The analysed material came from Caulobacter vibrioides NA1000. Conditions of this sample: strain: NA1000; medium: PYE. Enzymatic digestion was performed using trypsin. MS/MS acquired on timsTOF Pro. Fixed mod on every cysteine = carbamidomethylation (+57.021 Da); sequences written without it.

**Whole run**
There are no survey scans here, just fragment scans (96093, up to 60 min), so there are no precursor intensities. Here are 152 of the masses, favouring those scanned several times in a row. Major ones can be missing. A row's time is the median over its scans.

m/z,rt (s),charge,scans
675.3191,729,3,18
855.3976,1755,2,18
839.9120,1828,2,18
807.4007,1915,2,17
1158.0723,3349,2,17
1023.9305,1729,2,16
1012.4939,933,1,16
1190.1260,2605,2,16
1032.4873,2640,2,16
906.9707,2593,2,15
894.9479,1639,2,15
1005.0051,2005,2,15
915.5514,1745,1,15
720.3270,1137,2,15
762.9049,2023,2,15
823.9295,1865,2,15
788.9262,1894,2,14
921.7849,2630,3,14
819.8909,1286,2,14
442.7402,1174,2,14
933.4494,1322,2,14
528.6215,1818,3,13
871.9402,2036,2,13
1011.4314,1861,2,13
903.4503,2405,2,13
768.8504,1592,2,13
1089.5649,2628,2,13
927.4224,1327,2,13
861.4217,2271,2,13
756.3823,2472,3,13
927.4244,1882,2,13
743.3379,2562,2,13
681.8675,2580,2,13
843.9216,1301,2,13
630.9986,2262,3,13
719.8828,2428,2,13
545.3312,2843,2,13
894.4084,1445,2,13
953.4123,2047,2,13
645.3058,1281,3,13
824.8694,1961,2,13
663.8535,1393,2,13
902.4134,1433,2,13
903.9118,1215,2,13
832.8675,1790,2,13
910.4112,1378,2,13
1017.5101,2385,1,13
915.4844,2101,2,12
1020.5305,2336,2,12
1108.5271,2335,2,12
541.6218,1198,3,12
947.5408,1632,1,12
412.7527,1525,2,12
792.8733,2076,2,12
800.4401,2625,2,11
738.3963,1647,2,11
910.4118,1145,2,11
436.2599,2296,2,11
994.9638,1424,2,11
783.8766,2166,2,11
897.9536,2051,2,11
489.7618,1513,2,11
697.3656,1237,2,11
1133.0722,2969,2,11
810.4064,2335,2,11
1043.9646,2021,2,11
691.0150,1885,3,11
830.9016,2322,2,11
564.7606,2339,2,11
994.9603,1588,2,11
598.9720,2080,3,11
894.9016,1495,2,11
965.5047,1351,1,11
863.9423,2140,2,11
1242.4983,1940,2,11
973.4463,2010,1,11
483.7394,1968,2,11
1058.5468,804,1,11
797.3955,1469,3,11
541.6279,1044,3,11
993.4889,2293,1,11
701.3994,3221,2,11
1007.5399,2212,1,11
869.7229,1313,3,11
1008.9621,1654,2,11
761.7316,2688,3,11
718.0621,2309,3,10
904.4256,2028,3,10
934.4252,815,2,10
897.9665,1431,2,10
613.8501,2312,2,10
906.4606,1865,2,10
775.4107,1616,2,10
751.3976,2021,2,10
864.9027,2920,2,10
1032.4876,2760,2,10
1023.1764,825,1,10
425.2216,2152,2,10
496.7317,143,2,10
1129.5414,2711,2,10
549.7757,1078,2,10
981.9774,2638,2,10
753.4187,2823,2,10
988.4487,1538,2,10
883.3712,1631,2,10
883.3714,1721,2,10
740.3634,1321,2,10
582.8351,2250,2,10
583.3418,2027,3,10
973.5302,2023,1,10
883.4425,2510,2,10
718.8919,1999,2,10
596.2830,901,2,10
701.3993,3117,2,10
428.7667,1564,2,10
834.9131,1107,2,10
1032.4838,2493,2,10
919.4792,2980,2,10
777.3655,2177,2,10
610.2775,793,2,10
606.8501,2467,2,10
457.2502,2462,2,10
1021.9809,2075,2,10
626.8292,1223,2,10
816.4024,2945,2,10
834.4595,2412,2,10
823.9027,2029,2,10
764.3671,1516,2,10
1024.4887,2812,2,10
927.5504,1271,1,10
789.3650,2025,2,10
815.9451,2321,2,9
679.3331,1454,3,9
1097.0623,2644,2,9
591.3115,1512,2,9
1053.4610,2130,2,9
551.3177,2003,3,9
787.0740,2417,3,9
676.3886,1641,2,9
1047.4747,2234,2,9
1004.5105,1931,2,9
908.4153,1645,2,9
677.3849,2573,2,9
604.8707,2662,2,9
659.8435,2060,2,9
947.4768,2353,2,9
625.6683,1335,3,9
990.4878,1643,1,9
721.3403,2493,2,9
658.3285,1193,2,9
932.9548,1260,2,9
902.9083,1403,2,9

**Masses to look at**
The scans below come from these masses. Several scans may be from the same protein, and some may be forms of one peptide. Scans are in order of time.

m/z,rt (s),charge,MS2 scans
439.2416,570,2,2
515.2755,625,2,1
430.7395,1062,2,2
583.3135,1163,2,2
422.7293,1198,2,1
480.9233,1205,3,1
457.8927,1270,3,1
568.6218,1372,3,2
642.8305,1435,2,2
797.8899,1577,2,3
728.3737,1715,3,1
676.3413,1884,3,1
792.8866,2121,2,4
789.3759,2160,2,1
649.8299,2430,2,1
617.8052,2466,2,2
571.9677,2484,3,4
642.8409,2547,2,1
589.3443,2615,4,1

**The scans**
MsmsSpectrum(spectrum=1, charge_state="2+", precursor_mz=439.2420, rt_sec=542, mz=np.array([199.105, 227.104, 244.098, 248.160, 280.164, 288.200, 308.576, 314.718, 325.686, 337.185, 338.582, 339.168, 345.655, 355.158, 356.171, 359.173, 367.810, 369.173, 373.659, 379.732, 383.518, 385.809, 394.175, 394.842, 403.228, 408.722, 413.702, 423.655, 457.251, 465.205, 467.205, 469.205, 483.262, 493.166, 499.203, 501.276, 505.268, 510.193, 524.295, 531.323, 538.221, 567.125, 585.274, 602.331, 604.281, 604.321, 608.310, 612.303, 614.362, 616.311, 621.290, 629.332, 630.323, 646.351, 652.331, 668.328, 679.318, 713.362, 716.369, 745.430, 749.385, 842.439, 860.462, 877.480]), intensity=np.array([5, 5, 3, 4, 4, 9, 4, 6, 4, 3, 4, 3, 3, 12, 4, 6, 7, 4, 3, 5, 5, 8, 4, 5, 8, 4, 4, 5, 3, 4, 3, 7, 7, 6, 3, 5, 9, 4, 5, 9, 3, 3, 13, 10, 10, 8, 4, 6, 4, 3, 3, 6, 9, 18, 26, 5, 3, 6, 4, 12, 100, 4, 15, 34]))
Labelled peaks: y2 +TK at 248.160; y5 +EQF at 652.331; y6 +P at 749.385; b4 at 483.262; b5 +F at 630.323; b3-H2O at 337.185; b6-H2O at 713.362; a5 at 602.331; p at 877.480
Suggested sequence: KPEQFTK [90%]

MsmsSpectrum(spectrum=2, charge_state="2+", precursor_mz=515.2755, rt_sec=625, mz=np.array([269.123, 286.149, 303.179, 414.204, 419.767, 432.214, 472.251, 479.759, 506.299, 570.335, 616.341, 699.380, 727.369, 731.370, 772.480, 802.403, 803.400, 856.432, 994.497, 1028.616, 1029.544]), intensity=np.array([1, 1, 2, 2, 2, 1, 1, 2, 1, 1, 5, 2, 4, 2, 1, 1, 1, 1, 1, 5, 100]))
Labelled peaks: y2 +QR at 303.179; y3 +E at 432.214; y5 +AL at 616.341; y6 +D at 731.370; y7 +A at 802.403; y8++ +R at 479.759; b4 at 414.204; b7 +ALE at 727.369; y2-NH3 at 286.149; a7 at 699.380; p at 1029.544; y7 iso1 at 803.400
Suggested sequence: ARADALEQR [90%]

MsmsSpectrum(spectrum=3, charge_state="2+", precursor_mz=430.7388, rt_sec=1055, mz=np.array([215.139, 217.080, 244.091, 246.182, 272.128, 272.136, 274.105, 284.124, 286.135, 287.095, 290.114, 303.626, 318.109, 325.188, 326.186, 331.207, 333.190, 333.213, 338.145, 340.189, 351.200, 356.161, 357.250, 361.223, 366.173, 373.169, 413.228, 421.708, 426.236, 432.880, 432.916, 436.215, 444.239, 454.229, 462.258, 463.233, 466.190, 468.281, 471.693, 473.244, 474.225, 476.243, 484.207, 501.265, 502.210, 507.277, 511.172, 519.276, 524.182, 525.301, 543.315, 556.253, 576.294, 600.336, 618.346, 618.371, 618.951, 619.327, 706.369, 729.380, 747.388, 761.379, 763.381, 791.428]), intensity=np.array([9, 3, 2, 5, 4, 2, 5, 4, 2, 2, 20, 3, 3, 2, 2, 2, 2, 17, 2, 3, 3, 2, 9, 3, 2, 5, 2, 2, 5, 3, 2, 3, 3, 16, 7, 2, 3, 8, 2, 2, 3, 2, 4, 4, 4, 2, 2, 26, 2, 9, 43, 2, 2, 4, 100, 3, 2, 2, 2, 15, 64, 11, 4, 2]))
Labelled peaks: y2 +VK at 246.182; y3 +S at 333.213; y4 +E at 462.258; y5 +G at 519.276; y6 +V at 618.346; y7 +E at 747.388; y5-H2O at 501.265; y6-H2O at 600.336; y7-H2O at 729.380; a2 at 215.139; ES internal at 217.080; GES internal at 274.105; VGES internal at 373.169
Suggested sequence: IEVGESVK [99%]

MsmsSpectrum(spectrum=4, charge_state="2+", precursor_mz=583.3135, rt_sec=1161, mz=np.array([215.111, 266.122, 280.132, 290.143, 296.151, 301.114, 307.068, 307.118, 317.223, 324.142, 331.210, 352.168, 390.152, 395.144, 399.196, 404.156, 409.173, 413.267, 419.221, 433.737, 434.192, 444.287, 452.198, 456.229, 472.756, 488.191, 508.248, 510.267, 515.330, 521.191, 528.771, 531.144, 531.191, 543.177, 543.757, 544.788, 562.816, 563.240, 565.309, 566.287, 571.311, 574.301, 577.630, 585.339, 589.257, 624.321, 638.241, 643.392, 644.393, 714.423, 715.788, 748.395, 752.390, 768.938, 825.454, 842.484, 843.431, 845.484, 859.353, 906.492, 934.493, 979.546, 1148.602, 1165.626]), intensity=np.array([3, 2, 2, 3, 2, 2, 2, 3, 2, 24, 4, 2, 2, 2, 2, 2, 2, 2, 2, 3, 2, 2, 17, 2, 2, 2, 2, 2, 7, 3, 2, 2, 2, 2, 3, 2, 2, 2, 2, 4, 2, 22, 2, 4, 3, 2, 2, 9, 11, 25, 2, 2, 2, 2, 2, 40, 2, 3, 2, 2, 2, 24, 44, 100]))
Labelled peaks: y3 +VGR at 331.210; y4 +L at 444.287; y5 +A at 515.330; y6 +Q at 643.392; y7 +A at 714.423; y8 +Q at 842.484; y9 +H at 979.546; b2 +WH at 324.142; b3 +Q at 452.198; b8 at 934.493; y2-NH3 at 215.111; y8-NH3 at 825.454; b3-H2O at 434.192; a2 at 296.151; a8 at 906.492; p-H2O++ at 574.301; p at 1165.626; QAQA internal at 399.196
Suggested sequence: WHQAQALVGR [99%]

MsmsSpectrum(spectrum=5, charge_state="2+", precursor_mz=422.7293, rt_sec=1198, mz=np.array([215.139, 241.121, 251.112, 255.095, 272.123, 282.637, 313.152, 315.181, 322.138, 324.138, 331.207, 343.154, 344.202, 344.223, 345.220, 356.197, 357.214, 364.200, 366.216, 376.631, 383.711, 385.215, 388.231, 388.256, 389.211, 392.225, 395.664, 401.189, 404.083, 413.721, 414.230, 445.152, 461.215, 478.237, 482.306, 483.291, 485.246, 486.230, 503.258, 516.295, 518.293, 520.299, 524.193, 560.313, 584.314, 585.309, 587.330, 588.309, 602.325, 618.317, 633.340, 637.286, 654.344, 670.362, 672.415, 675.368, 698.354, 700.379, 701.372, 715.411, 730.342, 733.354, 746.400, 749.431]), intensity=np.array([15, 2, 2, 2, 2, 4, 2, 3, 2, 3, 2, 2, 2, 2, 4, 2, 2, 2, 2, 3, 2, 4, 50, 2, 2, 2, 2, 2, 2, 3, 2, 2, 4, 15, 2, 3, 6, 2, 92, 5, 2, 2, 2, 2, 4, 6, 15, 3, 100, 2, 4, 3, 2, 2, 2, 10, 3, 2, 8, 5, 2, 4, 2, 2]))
Labelled peaks: y3 +VGR at 331.207; y4 +G at 388.231; y5 +D at 503.258; y6 +V at 602.325; y7 +L at 715.411; y5-H2O at 485.246; y5-NH3 at 486.230; y6-H2O at 584.314; a2 at 215.139; p-H2O++ at 413.721; VDG internal at 272.123
Suggested sequence: ELVDGVGR [99%]

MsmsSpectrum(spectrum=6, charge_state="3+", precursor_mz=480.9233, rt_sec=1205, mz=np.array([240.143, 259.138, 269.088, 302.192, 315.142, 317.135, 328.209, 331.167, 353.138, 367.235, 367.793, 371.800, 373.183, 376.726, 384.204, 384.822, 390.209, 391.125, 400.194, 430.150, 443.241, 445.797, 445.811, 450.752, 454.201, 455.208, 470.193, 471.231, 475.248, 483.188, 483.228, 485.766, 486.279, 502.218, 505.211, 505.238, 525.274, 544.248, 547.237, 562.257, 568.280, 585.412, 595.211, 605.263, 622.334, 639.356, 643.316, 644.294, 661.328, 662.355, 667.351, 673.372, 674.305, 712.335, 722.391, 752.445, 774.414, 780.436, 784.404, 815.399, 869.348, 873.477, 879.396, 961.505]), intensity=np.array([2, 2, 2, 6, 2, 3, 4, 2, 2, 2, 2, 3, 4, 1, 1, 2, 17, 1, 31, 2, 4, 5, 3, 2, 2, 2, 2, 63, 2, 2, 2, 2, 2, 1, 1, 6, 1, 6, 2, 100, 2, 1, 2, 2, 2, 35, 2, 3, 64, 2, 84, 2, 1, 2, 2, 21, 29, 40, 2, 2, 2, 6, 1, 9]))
Labelled peaks: y3 +NTR at 390.209; y4 +D at 505.238; y5 +G at 562.257; y6 +V at 661.328; y6++ at 331.167; y7 +L at 774.414; y8 +V at 873.477; y9++ +P at 485.766; b4 at 400.194; b5 +A at 471.231; b6 +P at 568.280; b7 +V at 667.351; b8 +L at 780.436; y2-NH3 at 259.138; y3-NH3 at 373.183; y5-H2O at 544.248; y6-H2O at 643.316; y6-NH3 at 644.294; b5-NH3 at 454.201; a7 at 639.356; a8 at 752.445; p-NH3+++ at 475.248
Suggested sequence: RAGDAPVLVGDNTR [99%]

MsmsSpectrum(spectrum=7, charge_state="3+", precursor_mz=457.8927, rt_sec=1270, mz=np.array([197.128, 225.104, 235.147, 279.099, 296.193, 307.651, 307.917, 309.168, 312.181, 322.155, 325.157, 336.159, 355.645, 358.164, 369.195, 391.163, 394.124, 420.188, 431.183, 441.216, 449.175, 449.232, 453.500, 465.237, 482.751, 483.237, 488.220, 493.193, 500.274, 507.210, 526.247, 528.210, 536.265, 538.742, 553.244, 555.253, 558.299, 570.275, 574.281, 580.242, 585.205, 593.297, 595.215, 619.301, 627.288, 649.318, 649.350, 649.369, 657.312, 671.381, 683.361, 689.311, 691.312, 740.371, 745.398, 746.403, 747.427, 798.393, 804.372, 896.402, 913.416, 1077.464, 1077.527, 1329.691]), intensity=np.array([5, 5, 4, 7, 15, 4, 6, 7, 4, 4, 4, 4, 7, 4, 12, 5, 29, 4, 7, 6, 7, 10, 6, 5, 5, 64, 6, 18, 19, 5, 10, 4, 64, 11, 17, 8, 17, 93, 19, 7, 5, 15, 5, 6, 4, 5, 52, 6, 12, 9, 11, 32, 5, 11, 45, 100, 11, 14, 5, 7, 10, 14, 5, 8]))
Labelled peaks: y2 +HR at 312.181; y3 +G at 369.195; y4 +N at 483.237; y5 +S at 570.275; y6 +L at 683.361; y7 +D at 798.393; y8 +D at 913.416; y9++ +Y at 538.742; b2 +PV at 197.128; b3 +V at 296.193; b5 +YD at 574.281; b6 +D at 689.311; y5-NH3 at 553.244; y8-NH3 at 896.402; YDD internal at 394.124; VYDD internal at 493.193; YDDL internal at 507.210
Suggested sequence: PVVYDDLSNGHR [99%]

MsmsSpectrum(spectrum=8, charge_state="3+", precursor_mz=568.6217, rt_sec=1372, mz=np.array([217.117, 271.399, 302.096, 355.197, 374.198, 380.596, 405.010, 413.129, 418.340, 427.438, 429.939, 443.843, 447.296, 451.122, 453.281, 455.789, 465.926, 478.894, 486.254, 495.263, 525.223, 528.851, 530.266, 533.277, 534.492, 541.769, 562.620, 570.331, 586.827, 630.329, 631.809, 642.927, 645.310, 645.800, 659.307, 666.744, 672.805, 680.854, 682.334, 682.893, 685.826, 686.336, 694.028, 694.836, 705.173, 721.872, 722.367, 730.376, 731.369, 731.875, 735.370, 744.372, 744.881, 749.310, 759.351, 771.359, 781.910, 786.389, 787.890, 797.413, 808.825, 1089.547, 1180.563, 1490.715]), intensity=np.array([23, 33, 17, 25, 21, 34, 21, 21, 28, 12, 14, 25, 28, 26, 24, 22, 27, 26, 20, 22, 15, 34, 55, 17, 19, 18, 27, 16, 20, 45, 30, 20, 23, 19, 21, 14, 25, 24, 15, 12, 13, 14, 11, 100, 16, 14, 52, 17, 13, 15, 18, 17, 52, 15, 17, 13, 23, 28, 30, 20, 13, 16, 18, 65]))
Labelled peaks: y2 +TP at 217.117; b3 +KPE at 355.197; b5 +QF at 630.329; b6 +T at 731.369; b11++ at 645.310; b12++ +V at 694.836; b13++ +V at 744.372; b12-H2O++ at 685.826; b13-H2O++ at 735.370; b14-NH3++ at 786.389; p-H2O+++ at 562.620; EDG internal at 302.096
Suggested sequence: KPEQFTKEDGEVVTP [90%]

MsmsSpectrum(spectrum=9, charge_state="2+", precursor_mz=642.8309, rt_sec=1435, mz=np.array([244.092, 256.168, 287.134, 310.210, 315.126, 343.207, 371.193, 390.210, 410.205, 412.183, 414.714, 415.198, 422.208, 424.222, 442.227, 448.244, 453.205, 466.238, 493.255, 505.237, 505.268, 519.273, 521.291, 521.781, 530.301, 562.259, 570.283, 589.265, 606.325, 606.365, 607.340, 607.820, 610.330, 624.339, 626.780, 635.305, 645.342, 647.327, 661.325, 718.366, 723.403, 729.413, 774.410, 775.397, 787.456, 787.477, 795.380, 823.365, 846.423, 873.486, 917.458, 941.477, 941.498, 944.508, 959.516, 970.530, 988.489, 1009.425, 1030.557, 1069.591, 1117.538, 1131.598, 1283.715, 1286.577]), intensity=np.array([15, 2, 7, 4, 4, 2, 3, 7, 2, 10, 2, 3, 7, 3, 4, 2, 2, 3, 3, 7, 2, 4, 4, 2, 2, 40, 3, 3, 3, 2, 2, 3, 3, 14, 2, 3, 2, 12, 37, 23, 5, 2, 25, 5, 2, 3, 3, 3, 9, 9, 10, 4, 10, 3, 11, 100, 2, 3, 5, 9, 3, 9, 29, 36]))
Compared with scan 6, the neutral mass is about 156.10 Da lighter. Shared peaks include that scan's y3, y4, y5, y6, y7 and y8. Shifted by that mass: that scan's b4 to 244.092 (b3 here), b5 to 315.126 (b4 here), b6 to 412.183 (b5 here), b8 to 624.339 (b7 here).
Labelled peaks: y3 +NTR at 390.210; y4 +D at 505.237; y5 +G at 562.259; y6 +V at 661.325; y7 +L at 774.410; y8 +V at 873.486; y9 +P at 970.530; y10++ +A at 521.291; b3 +AGD at 244.092; b4 +A at 315.126; b5 +P at 412.183; b7 +VL at 624.339; b8 +V at 723.403; y11-NH3++ at 570.283; b7-H2O at 606.325; a4 at 287.134; PVL internal at 310.210
Suggested sequence: AGDAPVLVGDNTR [99%]

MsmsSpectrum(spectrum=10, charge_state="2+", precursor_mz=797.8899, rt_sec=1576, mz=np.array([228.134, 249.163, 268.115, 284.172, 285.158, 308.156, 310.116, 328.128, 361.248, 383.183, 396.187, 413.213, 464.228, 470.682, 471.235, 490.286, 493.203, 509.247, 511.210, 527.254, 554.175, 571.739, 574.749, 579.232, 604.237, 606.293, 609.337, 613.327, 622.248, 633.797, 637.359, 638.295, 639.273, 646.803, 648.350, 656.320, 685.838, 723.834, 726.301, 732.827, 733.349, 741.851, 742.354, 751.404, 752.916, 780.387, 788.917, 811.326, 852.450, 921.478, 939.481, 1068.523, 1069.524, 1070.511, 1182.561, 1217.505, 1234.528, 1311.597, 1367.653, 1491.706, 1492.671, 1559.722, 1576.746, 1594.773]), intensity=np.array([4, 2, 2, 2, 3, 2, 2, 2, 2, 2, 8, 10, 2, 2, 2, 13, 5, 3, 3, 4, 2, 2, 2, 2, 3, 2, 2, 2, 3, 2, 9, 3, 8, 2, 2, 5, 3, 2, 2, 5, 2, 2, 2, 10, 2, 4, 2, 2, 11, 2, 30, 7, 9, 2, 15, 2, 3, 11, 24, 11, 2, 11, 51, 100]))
Labelled peaks: y3 +LTK at 361.248; y4 +E at 490.286; y5 +F at 637.359; y6 +N at 751.404; y7 +T at 852.450; y8 +S at 939.481; y9 +E at 1068.523; y10 +N at 1182.561; y12 +GQ at 1367.653; b2 +LN at 228.134; b3 +G at 285.158; b4 +Q at 413.213; b5 +N at 527.254; b11 at 1234.528; y8-H2O at 921.478; y11-H2O++ at 646.803; y13-NH3++ at 732.827; b4-NH3 at 396.187; b5-H2O at 509.247; b6-H2O at 638.295; b6-NH3 at 639.273; b7-NH3 at 726.301; b11-NH3 at 1217.505; p at 1594.773
Suggested sequence: LNGQNESTNFELTK [99%]

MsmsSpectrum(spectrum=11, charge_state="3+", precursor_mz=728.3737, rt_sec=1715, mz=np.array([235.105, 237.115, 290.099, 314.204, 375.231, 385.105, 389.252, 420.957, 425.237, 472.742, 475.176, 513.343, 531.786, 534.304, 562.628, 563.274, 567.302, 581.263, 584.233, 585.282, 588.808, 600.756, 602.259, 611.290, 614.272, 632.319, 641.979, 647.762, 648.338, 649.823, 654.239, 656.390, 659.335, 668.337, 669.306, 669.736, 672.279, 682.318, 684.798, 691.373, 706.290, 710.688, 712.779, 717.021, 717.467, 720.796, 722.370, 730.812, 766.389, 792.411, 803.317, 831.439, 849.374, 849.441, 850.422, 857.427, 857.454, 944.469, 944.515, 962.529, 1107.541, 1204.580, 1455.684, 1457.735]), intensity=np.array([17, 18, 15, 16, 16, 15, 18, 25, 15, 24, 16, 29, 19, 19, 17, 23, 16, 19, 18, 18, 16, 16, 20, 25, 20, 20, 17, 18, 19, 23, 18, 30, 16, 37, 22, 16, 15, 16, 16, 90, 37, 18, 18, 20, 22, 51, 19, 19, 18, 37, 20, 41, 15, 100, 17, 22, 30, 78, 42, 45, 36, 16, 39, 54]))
Labelled peaks: y3 +TVR at 375.231; y7 at 691.373; y8 +T at 792.411; y9 +G at 849.441; y10 +L at 962.529; b9 at 857.454; b10 +S at 944.469; b10++ at 472.742; b11 +Y at 1107.541; b12++ +N at 611.290; y9-H2O at 831.439; y10-H2O at 944.515; b12-NH3 at 1204.580; b13-NH3++ at 659.335; b16-H2O++ at 766.389; p-H2O+++ at 722.370; SSD internal at 290.099
Suggested sequence: RLLAGGSSDSYNLGTGTGTTVR [90%]

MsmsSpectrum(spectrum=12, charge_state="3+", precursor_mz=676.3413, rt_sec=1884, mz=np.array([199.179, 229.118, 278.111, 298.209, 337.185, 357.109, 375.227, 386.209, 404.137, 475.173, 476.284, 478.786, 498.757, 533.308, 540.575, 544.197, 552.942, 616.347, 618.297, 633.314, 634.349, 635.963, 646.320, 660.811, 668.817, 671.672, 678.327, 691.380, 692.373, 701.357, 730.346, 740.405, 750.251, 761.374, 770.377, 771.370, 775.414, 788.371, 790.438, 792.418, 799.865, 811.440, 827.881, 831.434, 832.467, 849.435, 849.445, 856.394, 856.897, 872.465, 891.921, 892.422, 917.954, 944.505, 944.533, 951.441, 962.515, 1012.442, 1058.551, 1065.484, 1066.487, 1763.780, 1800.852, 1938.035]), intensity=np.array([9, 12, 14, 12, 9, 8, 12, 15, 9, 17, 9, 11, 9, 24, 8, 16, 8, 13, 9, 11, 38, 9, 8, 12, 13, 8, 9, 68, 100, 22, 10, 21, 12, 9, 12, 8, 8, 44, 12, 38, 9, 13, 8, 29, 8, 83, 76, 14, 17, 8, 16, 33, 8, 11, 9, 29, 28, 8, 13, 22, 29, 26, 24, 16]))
Compared with scan 11, the neutral mass is about 156.10 Da lighter. Recurring here: that scan's y7, y8, y9 and y10. Shifted by that mass: scan 11's b9 to 701.357 (b8 here), b10 to 788.371 (b9 here), b11 to 951.441 (b10 here).
Labelled peaks: y4 at 476.284; y5 +G at 533.308; y6 +T at 634.349; y7 +G at 691.380; y8 +T at 792.418; y9 +G at 849.445; y10 +L at 962.515; y19 at 1800.852; b3 +LLA at 298.209; b8 at 701.357; b9 +S at 788.371; b10 +Y at 951.441; b11 +N at 1065.484; y6-H2O at 616.347; y7-H2O++ at 337.185; y9-H2O at 831.434; y10-H2O at 944.505; y11-H2O at 1058.551; y16-NH3++ at 799.865; y17-H2O++ at 827.881; y18-H2O++ at 856.394; y18-NH3++ at 856.897; y19-H2O++ at 891.921; y19-NH3++ at 892.422; b9-H2O at 770.377; a2 at 199.179; YN internal at 278.111; b11 iso1 at 1066.487
Suggested sequence: LLAGGSSDSYNLGTGTGTTVR [99%]

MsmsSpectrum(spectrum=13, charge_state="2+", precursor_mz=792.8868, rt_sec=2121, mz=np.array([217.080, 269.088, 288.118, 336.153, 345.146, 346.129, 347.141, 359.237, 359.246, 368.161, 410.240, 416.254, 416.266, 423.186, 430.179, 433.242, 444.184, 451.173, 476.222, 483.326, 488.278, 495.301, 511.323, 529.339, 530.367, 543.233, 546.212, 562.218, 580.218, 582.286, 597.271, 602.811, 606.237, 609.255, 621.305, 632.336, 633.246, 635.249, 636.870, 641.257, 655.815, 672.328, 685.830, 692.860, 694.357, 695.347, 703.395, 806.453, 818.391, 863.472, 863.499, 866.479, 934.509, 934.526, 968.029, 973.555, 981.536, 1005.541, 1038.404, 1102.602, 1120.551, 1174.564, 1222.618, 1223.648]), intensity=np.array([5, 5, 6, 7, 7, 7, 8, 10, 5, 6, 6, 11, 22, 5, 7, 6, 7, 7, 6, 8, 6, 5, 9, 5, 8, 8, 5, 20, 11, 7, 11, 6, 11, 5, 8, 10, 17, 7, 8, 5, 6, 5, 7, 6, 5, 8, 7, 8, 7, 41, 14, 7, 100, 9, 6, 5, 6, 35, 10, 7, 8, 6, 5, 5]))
Labelled peaks: y3 +AIR at 359.237; y4 +G at 416.266; y5 +I at 529.339; y7 +NY at 806.453; y8 +G at 863.472; y9 +A at 934.509; y10 +A at 1005.541; b5 at 580.218; y12-NH3++ at 602.811; b5-H2O at 562.218; b6-H2O at 633.246; b10-H2O at 1038.404; a3 at 336.153; TD internal at 217.080; TDA internal at 288.118
Suggested sequence: EAYTDAAGNYIGAIR [50%]; else EAYTDAAGNYIGALR [50%]

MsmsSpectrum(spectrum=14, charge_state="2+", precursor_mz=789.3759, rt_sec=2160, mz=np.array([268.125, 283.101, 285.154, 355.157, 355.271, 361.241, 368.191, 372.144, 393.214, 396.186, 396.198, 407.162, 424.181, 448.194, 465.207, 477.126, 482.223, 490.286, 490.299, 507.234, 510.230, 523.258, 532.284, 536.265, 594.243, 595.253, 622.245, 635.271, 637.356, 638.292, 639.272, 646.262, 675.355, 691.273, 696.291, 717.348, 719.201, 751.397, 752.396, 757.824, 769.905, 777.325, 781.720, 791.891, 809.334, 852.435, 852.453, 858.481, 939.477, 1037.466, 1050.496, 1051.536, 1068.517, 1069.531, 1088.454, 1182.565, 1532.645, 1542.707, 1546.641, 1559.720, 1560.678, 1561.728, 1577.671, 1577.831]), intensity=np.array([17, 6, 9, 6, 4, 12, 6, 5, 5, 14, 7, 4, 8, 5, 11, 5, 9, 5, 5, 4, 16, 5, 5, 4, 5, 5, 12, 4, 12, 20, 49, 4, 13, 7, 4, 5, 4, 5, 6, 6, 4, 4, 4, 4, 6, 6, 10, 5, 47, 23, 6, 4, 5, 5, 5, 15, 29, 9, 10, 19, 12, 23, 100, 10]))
Labelled peaks: y3 +LTK at 361.241; y4 +E at 490.286; y5 +F at 637.356; y6 +N at 751.397; y8 +ST at 939.477; y9 +E at 1068.517; y10 +N at 1182.565; b3 +LN[Ammonia-loss]G at 268.125; b4 +Q at 396.186; b5 +N at 510.230; b6 +E at 639.272; b10 at 1088.454; b6-NH3 at 622.245; b8-H2O at 809.334; a4 at 368.191; N[Ammonia-loss]GQ internal at 283.101
Suggested sequence: LN[Ammonia-loss]GQNESTNFELTK [45%]; else LNGQ[Ammonia-loss]NESTNFELTK [30%]

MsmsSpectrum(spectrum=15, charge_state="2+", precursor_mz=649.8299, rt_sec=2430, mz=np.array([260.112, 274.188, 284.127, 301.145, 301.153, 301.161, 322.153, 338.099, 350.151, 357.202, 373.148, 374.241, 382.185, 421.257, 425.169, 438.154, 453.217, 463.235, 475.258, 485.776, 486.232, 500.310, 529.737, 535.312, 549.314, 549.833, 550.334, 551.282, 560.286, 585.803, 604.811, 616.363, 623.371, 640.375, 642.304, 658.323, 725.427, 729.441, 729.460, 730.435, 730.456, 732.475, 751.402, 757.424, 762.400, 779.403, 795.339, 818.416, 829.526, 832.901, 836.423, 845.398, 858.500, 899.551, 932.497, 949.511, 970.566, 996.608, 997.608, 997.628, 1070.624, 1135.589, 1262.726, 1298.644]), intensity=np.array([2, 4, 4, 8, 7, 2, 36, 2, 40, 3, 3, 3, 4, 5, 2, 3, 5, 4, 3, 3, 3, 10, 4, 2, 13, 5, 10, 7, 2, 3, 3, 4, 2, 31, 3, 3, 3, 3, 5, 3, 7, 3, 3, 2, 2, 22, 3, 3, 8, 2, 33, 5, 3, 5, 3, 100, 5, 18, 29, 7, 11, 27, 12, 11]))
Labelled peaks: y2 +VR at 274.188; y3 +F at 421.257; y4 +Q at 549.314; y6 +ET at 779.403; y7 +G at 836.423; y8 +L at 949.511; y8++ at 475.258; y9 +W at 1135.589; b2 +YW at 350.151; b3 +L at 463.235; y7-H2O at 818.416; a2 at 322.153; WLGE internal at 486.232
Suggested sequence: YWLGETQFVR [99%]
Apparently also in the isolation window: QATPAVLELVQK (2+), giving b3 at 301.153; y3 at 374.241; y5 at 616.363; y8 at 899.551; y9 at 996.608

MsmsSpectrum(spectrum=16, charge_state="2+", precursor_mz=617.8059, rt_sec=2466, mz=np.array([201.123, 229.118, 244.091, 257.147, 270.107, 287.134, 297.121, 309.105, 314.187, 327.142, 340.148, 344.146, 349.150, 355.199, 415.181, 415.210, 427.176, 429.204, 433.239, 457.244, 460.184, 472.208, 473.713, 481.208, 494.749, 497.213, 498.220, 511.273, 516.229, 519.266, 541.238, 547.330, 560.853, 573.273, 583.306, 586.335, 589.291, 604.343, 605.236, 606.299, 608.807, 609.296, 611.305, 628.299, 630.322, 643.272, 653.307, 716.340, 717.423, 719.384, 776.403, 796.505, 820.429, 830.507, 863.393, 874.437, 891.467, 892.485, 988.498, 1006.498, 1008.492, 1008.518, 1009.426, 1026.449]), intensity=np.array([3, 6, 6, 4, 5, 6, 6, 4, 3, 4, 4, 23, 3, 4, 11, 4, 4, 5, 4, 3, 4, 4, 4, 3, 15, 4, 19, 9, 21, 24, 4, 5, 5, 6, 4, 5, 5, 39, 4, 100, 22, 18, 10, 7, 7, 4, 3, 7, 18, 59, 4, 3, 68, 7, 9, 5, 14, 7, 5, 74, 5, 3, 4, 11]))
Labelled peaks: y4 at 519.266; y5 +S at 606.299; y6 +L at 719.384; y7 +T at 820.429; y8 +A at 891.467; y9 +D at 1006.498; b2 +DL at 229.118; b3 +D at 344.146; b4 +A at 415.181; b5 +T at 516.229; b7 +LS at 716.340; y3-NH3 at 415.210; y8-NH3 at 874.437; y9-H2O++ at 494.749; b5-H2O at 498.220; b6-H2O at 611.305; a2 at 201.123; p-NH3++ at 609.296
Suggested sequence: DLDATLSSAWR [99%]

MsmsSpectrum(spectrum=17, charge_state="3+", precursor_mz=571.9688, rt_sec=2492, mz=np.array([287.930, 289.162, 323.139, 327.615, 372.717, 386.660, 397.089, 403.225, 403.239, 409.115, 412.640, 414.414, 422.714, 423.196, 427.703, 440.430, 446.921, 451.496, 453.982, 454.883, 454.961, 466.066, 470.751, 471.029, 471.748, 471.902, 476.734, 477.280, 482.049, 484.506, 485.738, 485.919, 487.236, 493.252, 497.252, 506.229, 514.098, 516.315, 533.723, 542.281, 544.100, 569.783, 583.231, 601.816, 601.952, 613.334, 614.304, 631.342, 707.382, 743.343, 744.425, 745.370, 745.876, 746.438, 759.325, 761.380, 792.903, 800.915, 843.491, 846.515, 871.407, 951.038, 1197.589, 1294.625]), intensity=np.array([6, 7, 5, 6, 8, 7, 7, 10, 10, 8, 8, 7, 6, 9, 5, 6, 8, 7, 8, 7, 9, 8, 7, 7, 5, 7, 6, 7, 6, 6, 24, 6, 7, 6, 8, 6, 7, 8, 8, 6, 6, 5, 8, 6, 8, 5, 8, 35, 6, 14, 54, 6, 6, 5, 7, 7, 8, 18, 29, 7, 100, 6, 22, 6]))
Labelled peaks: y3 +LDR at 403.225; y4 +L at 516.315; y5 +D at 631.342; y6 +L at 744.425; y6++ at 372.717; y7 +V at 843.491; y13++ at 800.915; b5 at 614.304; b6 +E at 743.343; b7 +Q at 871.407; b8++ +V at 485.738; b9++ +L at 542.281; y5-H2O at 613.334; y8-H2O++ at 477.280; b7-NH3++ at 427.703; b8-H2O++ at 476.734; b11-NH3 at 1294.625; b13-H2O++ at 761.380
Suggested sequence: LCRPSEQVLDLLDR [99%]

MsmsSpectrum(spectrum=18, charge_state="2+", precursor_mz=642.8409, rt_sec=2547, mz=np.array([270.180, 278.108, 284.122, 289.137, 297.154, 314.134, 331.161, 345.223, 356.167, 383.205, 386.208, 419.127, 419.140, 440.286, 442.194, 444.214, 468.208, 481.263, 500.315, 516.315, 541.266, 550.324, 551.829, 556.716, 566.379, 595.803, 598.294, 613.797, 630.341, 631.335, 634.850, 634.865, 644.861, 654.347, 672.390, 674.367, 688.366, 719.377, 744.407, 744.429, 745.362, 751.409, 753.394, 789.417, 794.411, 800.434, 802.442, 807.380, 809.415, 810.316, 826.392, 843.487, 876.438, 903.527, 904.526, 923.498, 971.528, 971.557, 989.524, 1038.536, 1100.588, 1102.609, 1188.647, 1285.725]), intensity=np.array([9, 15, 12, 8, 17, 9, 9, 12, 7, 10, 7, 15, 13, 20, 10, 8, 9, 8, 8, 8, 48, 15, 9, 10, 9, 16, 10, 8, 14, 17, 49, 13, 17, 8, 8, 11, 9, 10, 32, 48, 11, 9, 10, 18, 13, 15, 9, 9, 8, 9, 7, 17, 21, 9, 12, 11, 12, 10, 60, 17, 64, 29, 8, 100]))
Against scan 17, this peptide measures about 429.22 Da lighter. Recurring here: that scan's y4, y5, y6 and y7. Moved by the same mass: that scan's b6 to 314.134 (b3 here), b7 to 442.194 (b4 here).
Labelled peaks: y4 at 516.315; y5 +D at 631.335; y6 +L at 744.429; y7 +V at 843.487; y8 +Q at 971.557; y9 +E at 1100.588; b3 +PSE at 314.134; b4 +Q at 442.194; b5 +V at 541.266; b6 +L at 654.347; y3-NH3 at 386.208
Suggested sequence: PSEQVLDLLDR [99%]

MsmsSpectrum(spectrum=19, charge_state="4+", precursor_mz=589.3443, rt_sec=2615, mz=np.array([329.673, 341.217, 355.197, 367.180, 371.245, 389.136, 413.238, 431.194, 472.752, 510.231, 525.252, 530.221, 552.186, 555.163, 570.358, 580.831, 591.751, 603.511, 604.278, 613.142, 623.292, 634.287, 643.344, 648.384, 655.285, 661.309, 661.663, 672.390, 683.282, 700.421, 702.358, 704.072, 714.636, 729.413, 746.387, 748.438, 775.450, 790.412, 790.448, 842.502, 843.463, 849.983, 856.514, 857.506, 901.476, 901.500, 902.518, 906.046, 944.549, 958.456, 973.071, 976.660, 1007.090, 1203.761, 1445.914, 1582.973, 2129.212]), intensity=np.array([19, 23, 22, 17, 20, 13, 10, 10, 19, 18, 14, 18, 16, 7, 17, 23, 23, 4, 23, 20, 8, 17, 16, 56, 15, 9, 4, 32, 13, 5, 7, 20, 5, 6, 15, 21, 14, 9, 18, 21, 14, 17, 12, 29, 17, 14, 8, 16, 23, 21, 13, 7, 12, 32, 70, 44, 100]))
Labelled peaks: y13 at 1445.914; y14 +H at 1582.973; y15++ +E at 856.514; y16++ +V at 906.046; y18++ +AM at 1007.090; b4 at 413.238; b6 +MV at 643.344
Suggested sequence: LLDAMVEHPILVNRPIVVTPK [90%]

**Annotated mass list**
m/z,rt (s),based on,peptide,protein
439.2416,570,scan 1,KPEQFTK,Arsenate reductase (A0A0H3C8A8)
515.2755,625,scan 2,ARADALEQR,ybgF
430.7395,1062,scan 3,IEVGESVK,UDP-glucose 4-epimerase (A0A0H3CAI7)
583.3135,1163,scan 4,WHQAQALVGR,UDP-glucose 4-epimerase (A0A0H3CAI7)
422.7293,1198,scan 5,ELVDGVGR,UDP-glucose 4-epimerase (A0A0H3CAI7)
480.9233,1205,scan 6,RAGDAPVLVGDNTR,UDP-glucose 4-epimerase (A0A0H3CAI7)
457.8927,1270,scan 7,PVVYDDLSNGHR,UDP-glucose 4-epimerase (A0A0H3CAI7)
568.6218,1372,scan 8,KPEQFTKEDGEVVTP,Arsenate reductase (A0A0H3C8A8)
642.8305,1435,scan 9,AGDAPVLVGDNTR,UDP-glucose 4-epimerase (A0A0H3CAI7)
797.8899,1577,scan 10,LNGQNESTNFELTK,ybgF
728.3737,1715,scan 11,RLLAGGSSDSYNLGTGTGTTVR,UDP-glucose 4-epimerase (A0A0H3CAI7)
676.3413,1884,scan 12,LLAGGSSDSYNLGTGTGTTVR,UDP-glucose 4-epimerase (A0A0H3CAI7)
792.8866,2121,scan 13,EAYTDAAGNYIGAIR (I or L uncertain),ybgF
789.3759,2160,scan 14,LN[Ammonia-loss]GQNESTNFELTK (only a guess),"ybgF, if the peptide is right"
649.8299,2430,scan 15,YWLGETQFVR,ybgF
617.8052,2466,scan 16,DLDATLSSAWR,UDP-glucose 4-epimerase (A0A0H3CAI7)
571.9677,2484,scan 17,LCRPSEQVLDLLDR,Arsenate reductase (A0A0H3C8A8)
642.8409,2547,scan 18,PSEQVLDLLDR,Arsenate reductase (A0A0H3C8A8)
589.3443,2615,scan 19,LLDAMVEHPILVNRPIVVTPK,Arsenate reductase (A0A0H3C8A8)

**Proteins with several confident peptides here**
- Scans 1, 8, 17, 18 and 19: 5 peptides of Arsenate reductase (CCNA_01571, A0A0H3C8A8). These scans cover residues 85-105 and 109-137 of its 137 residues.
- Scans 2, 10, 13 and 15: 4 peptides of Cell division coordinator CpoB (ybgF, A0A0H3CBB8). These scans cover residues 91-104, 114-122 and 200-224 of its 284 residues. Scan 14 may belong here too.
- Scans 3, 4, 5, 6, 7, 9, 11, 12 and 16: 9 peptides of UDP-glucose 4-epimerase (CCNA_02466, A0A0H3CAI7). These scans cover residues 28-39, 77-84, 239-268, 282-295 and 307-327 of its 327 residues.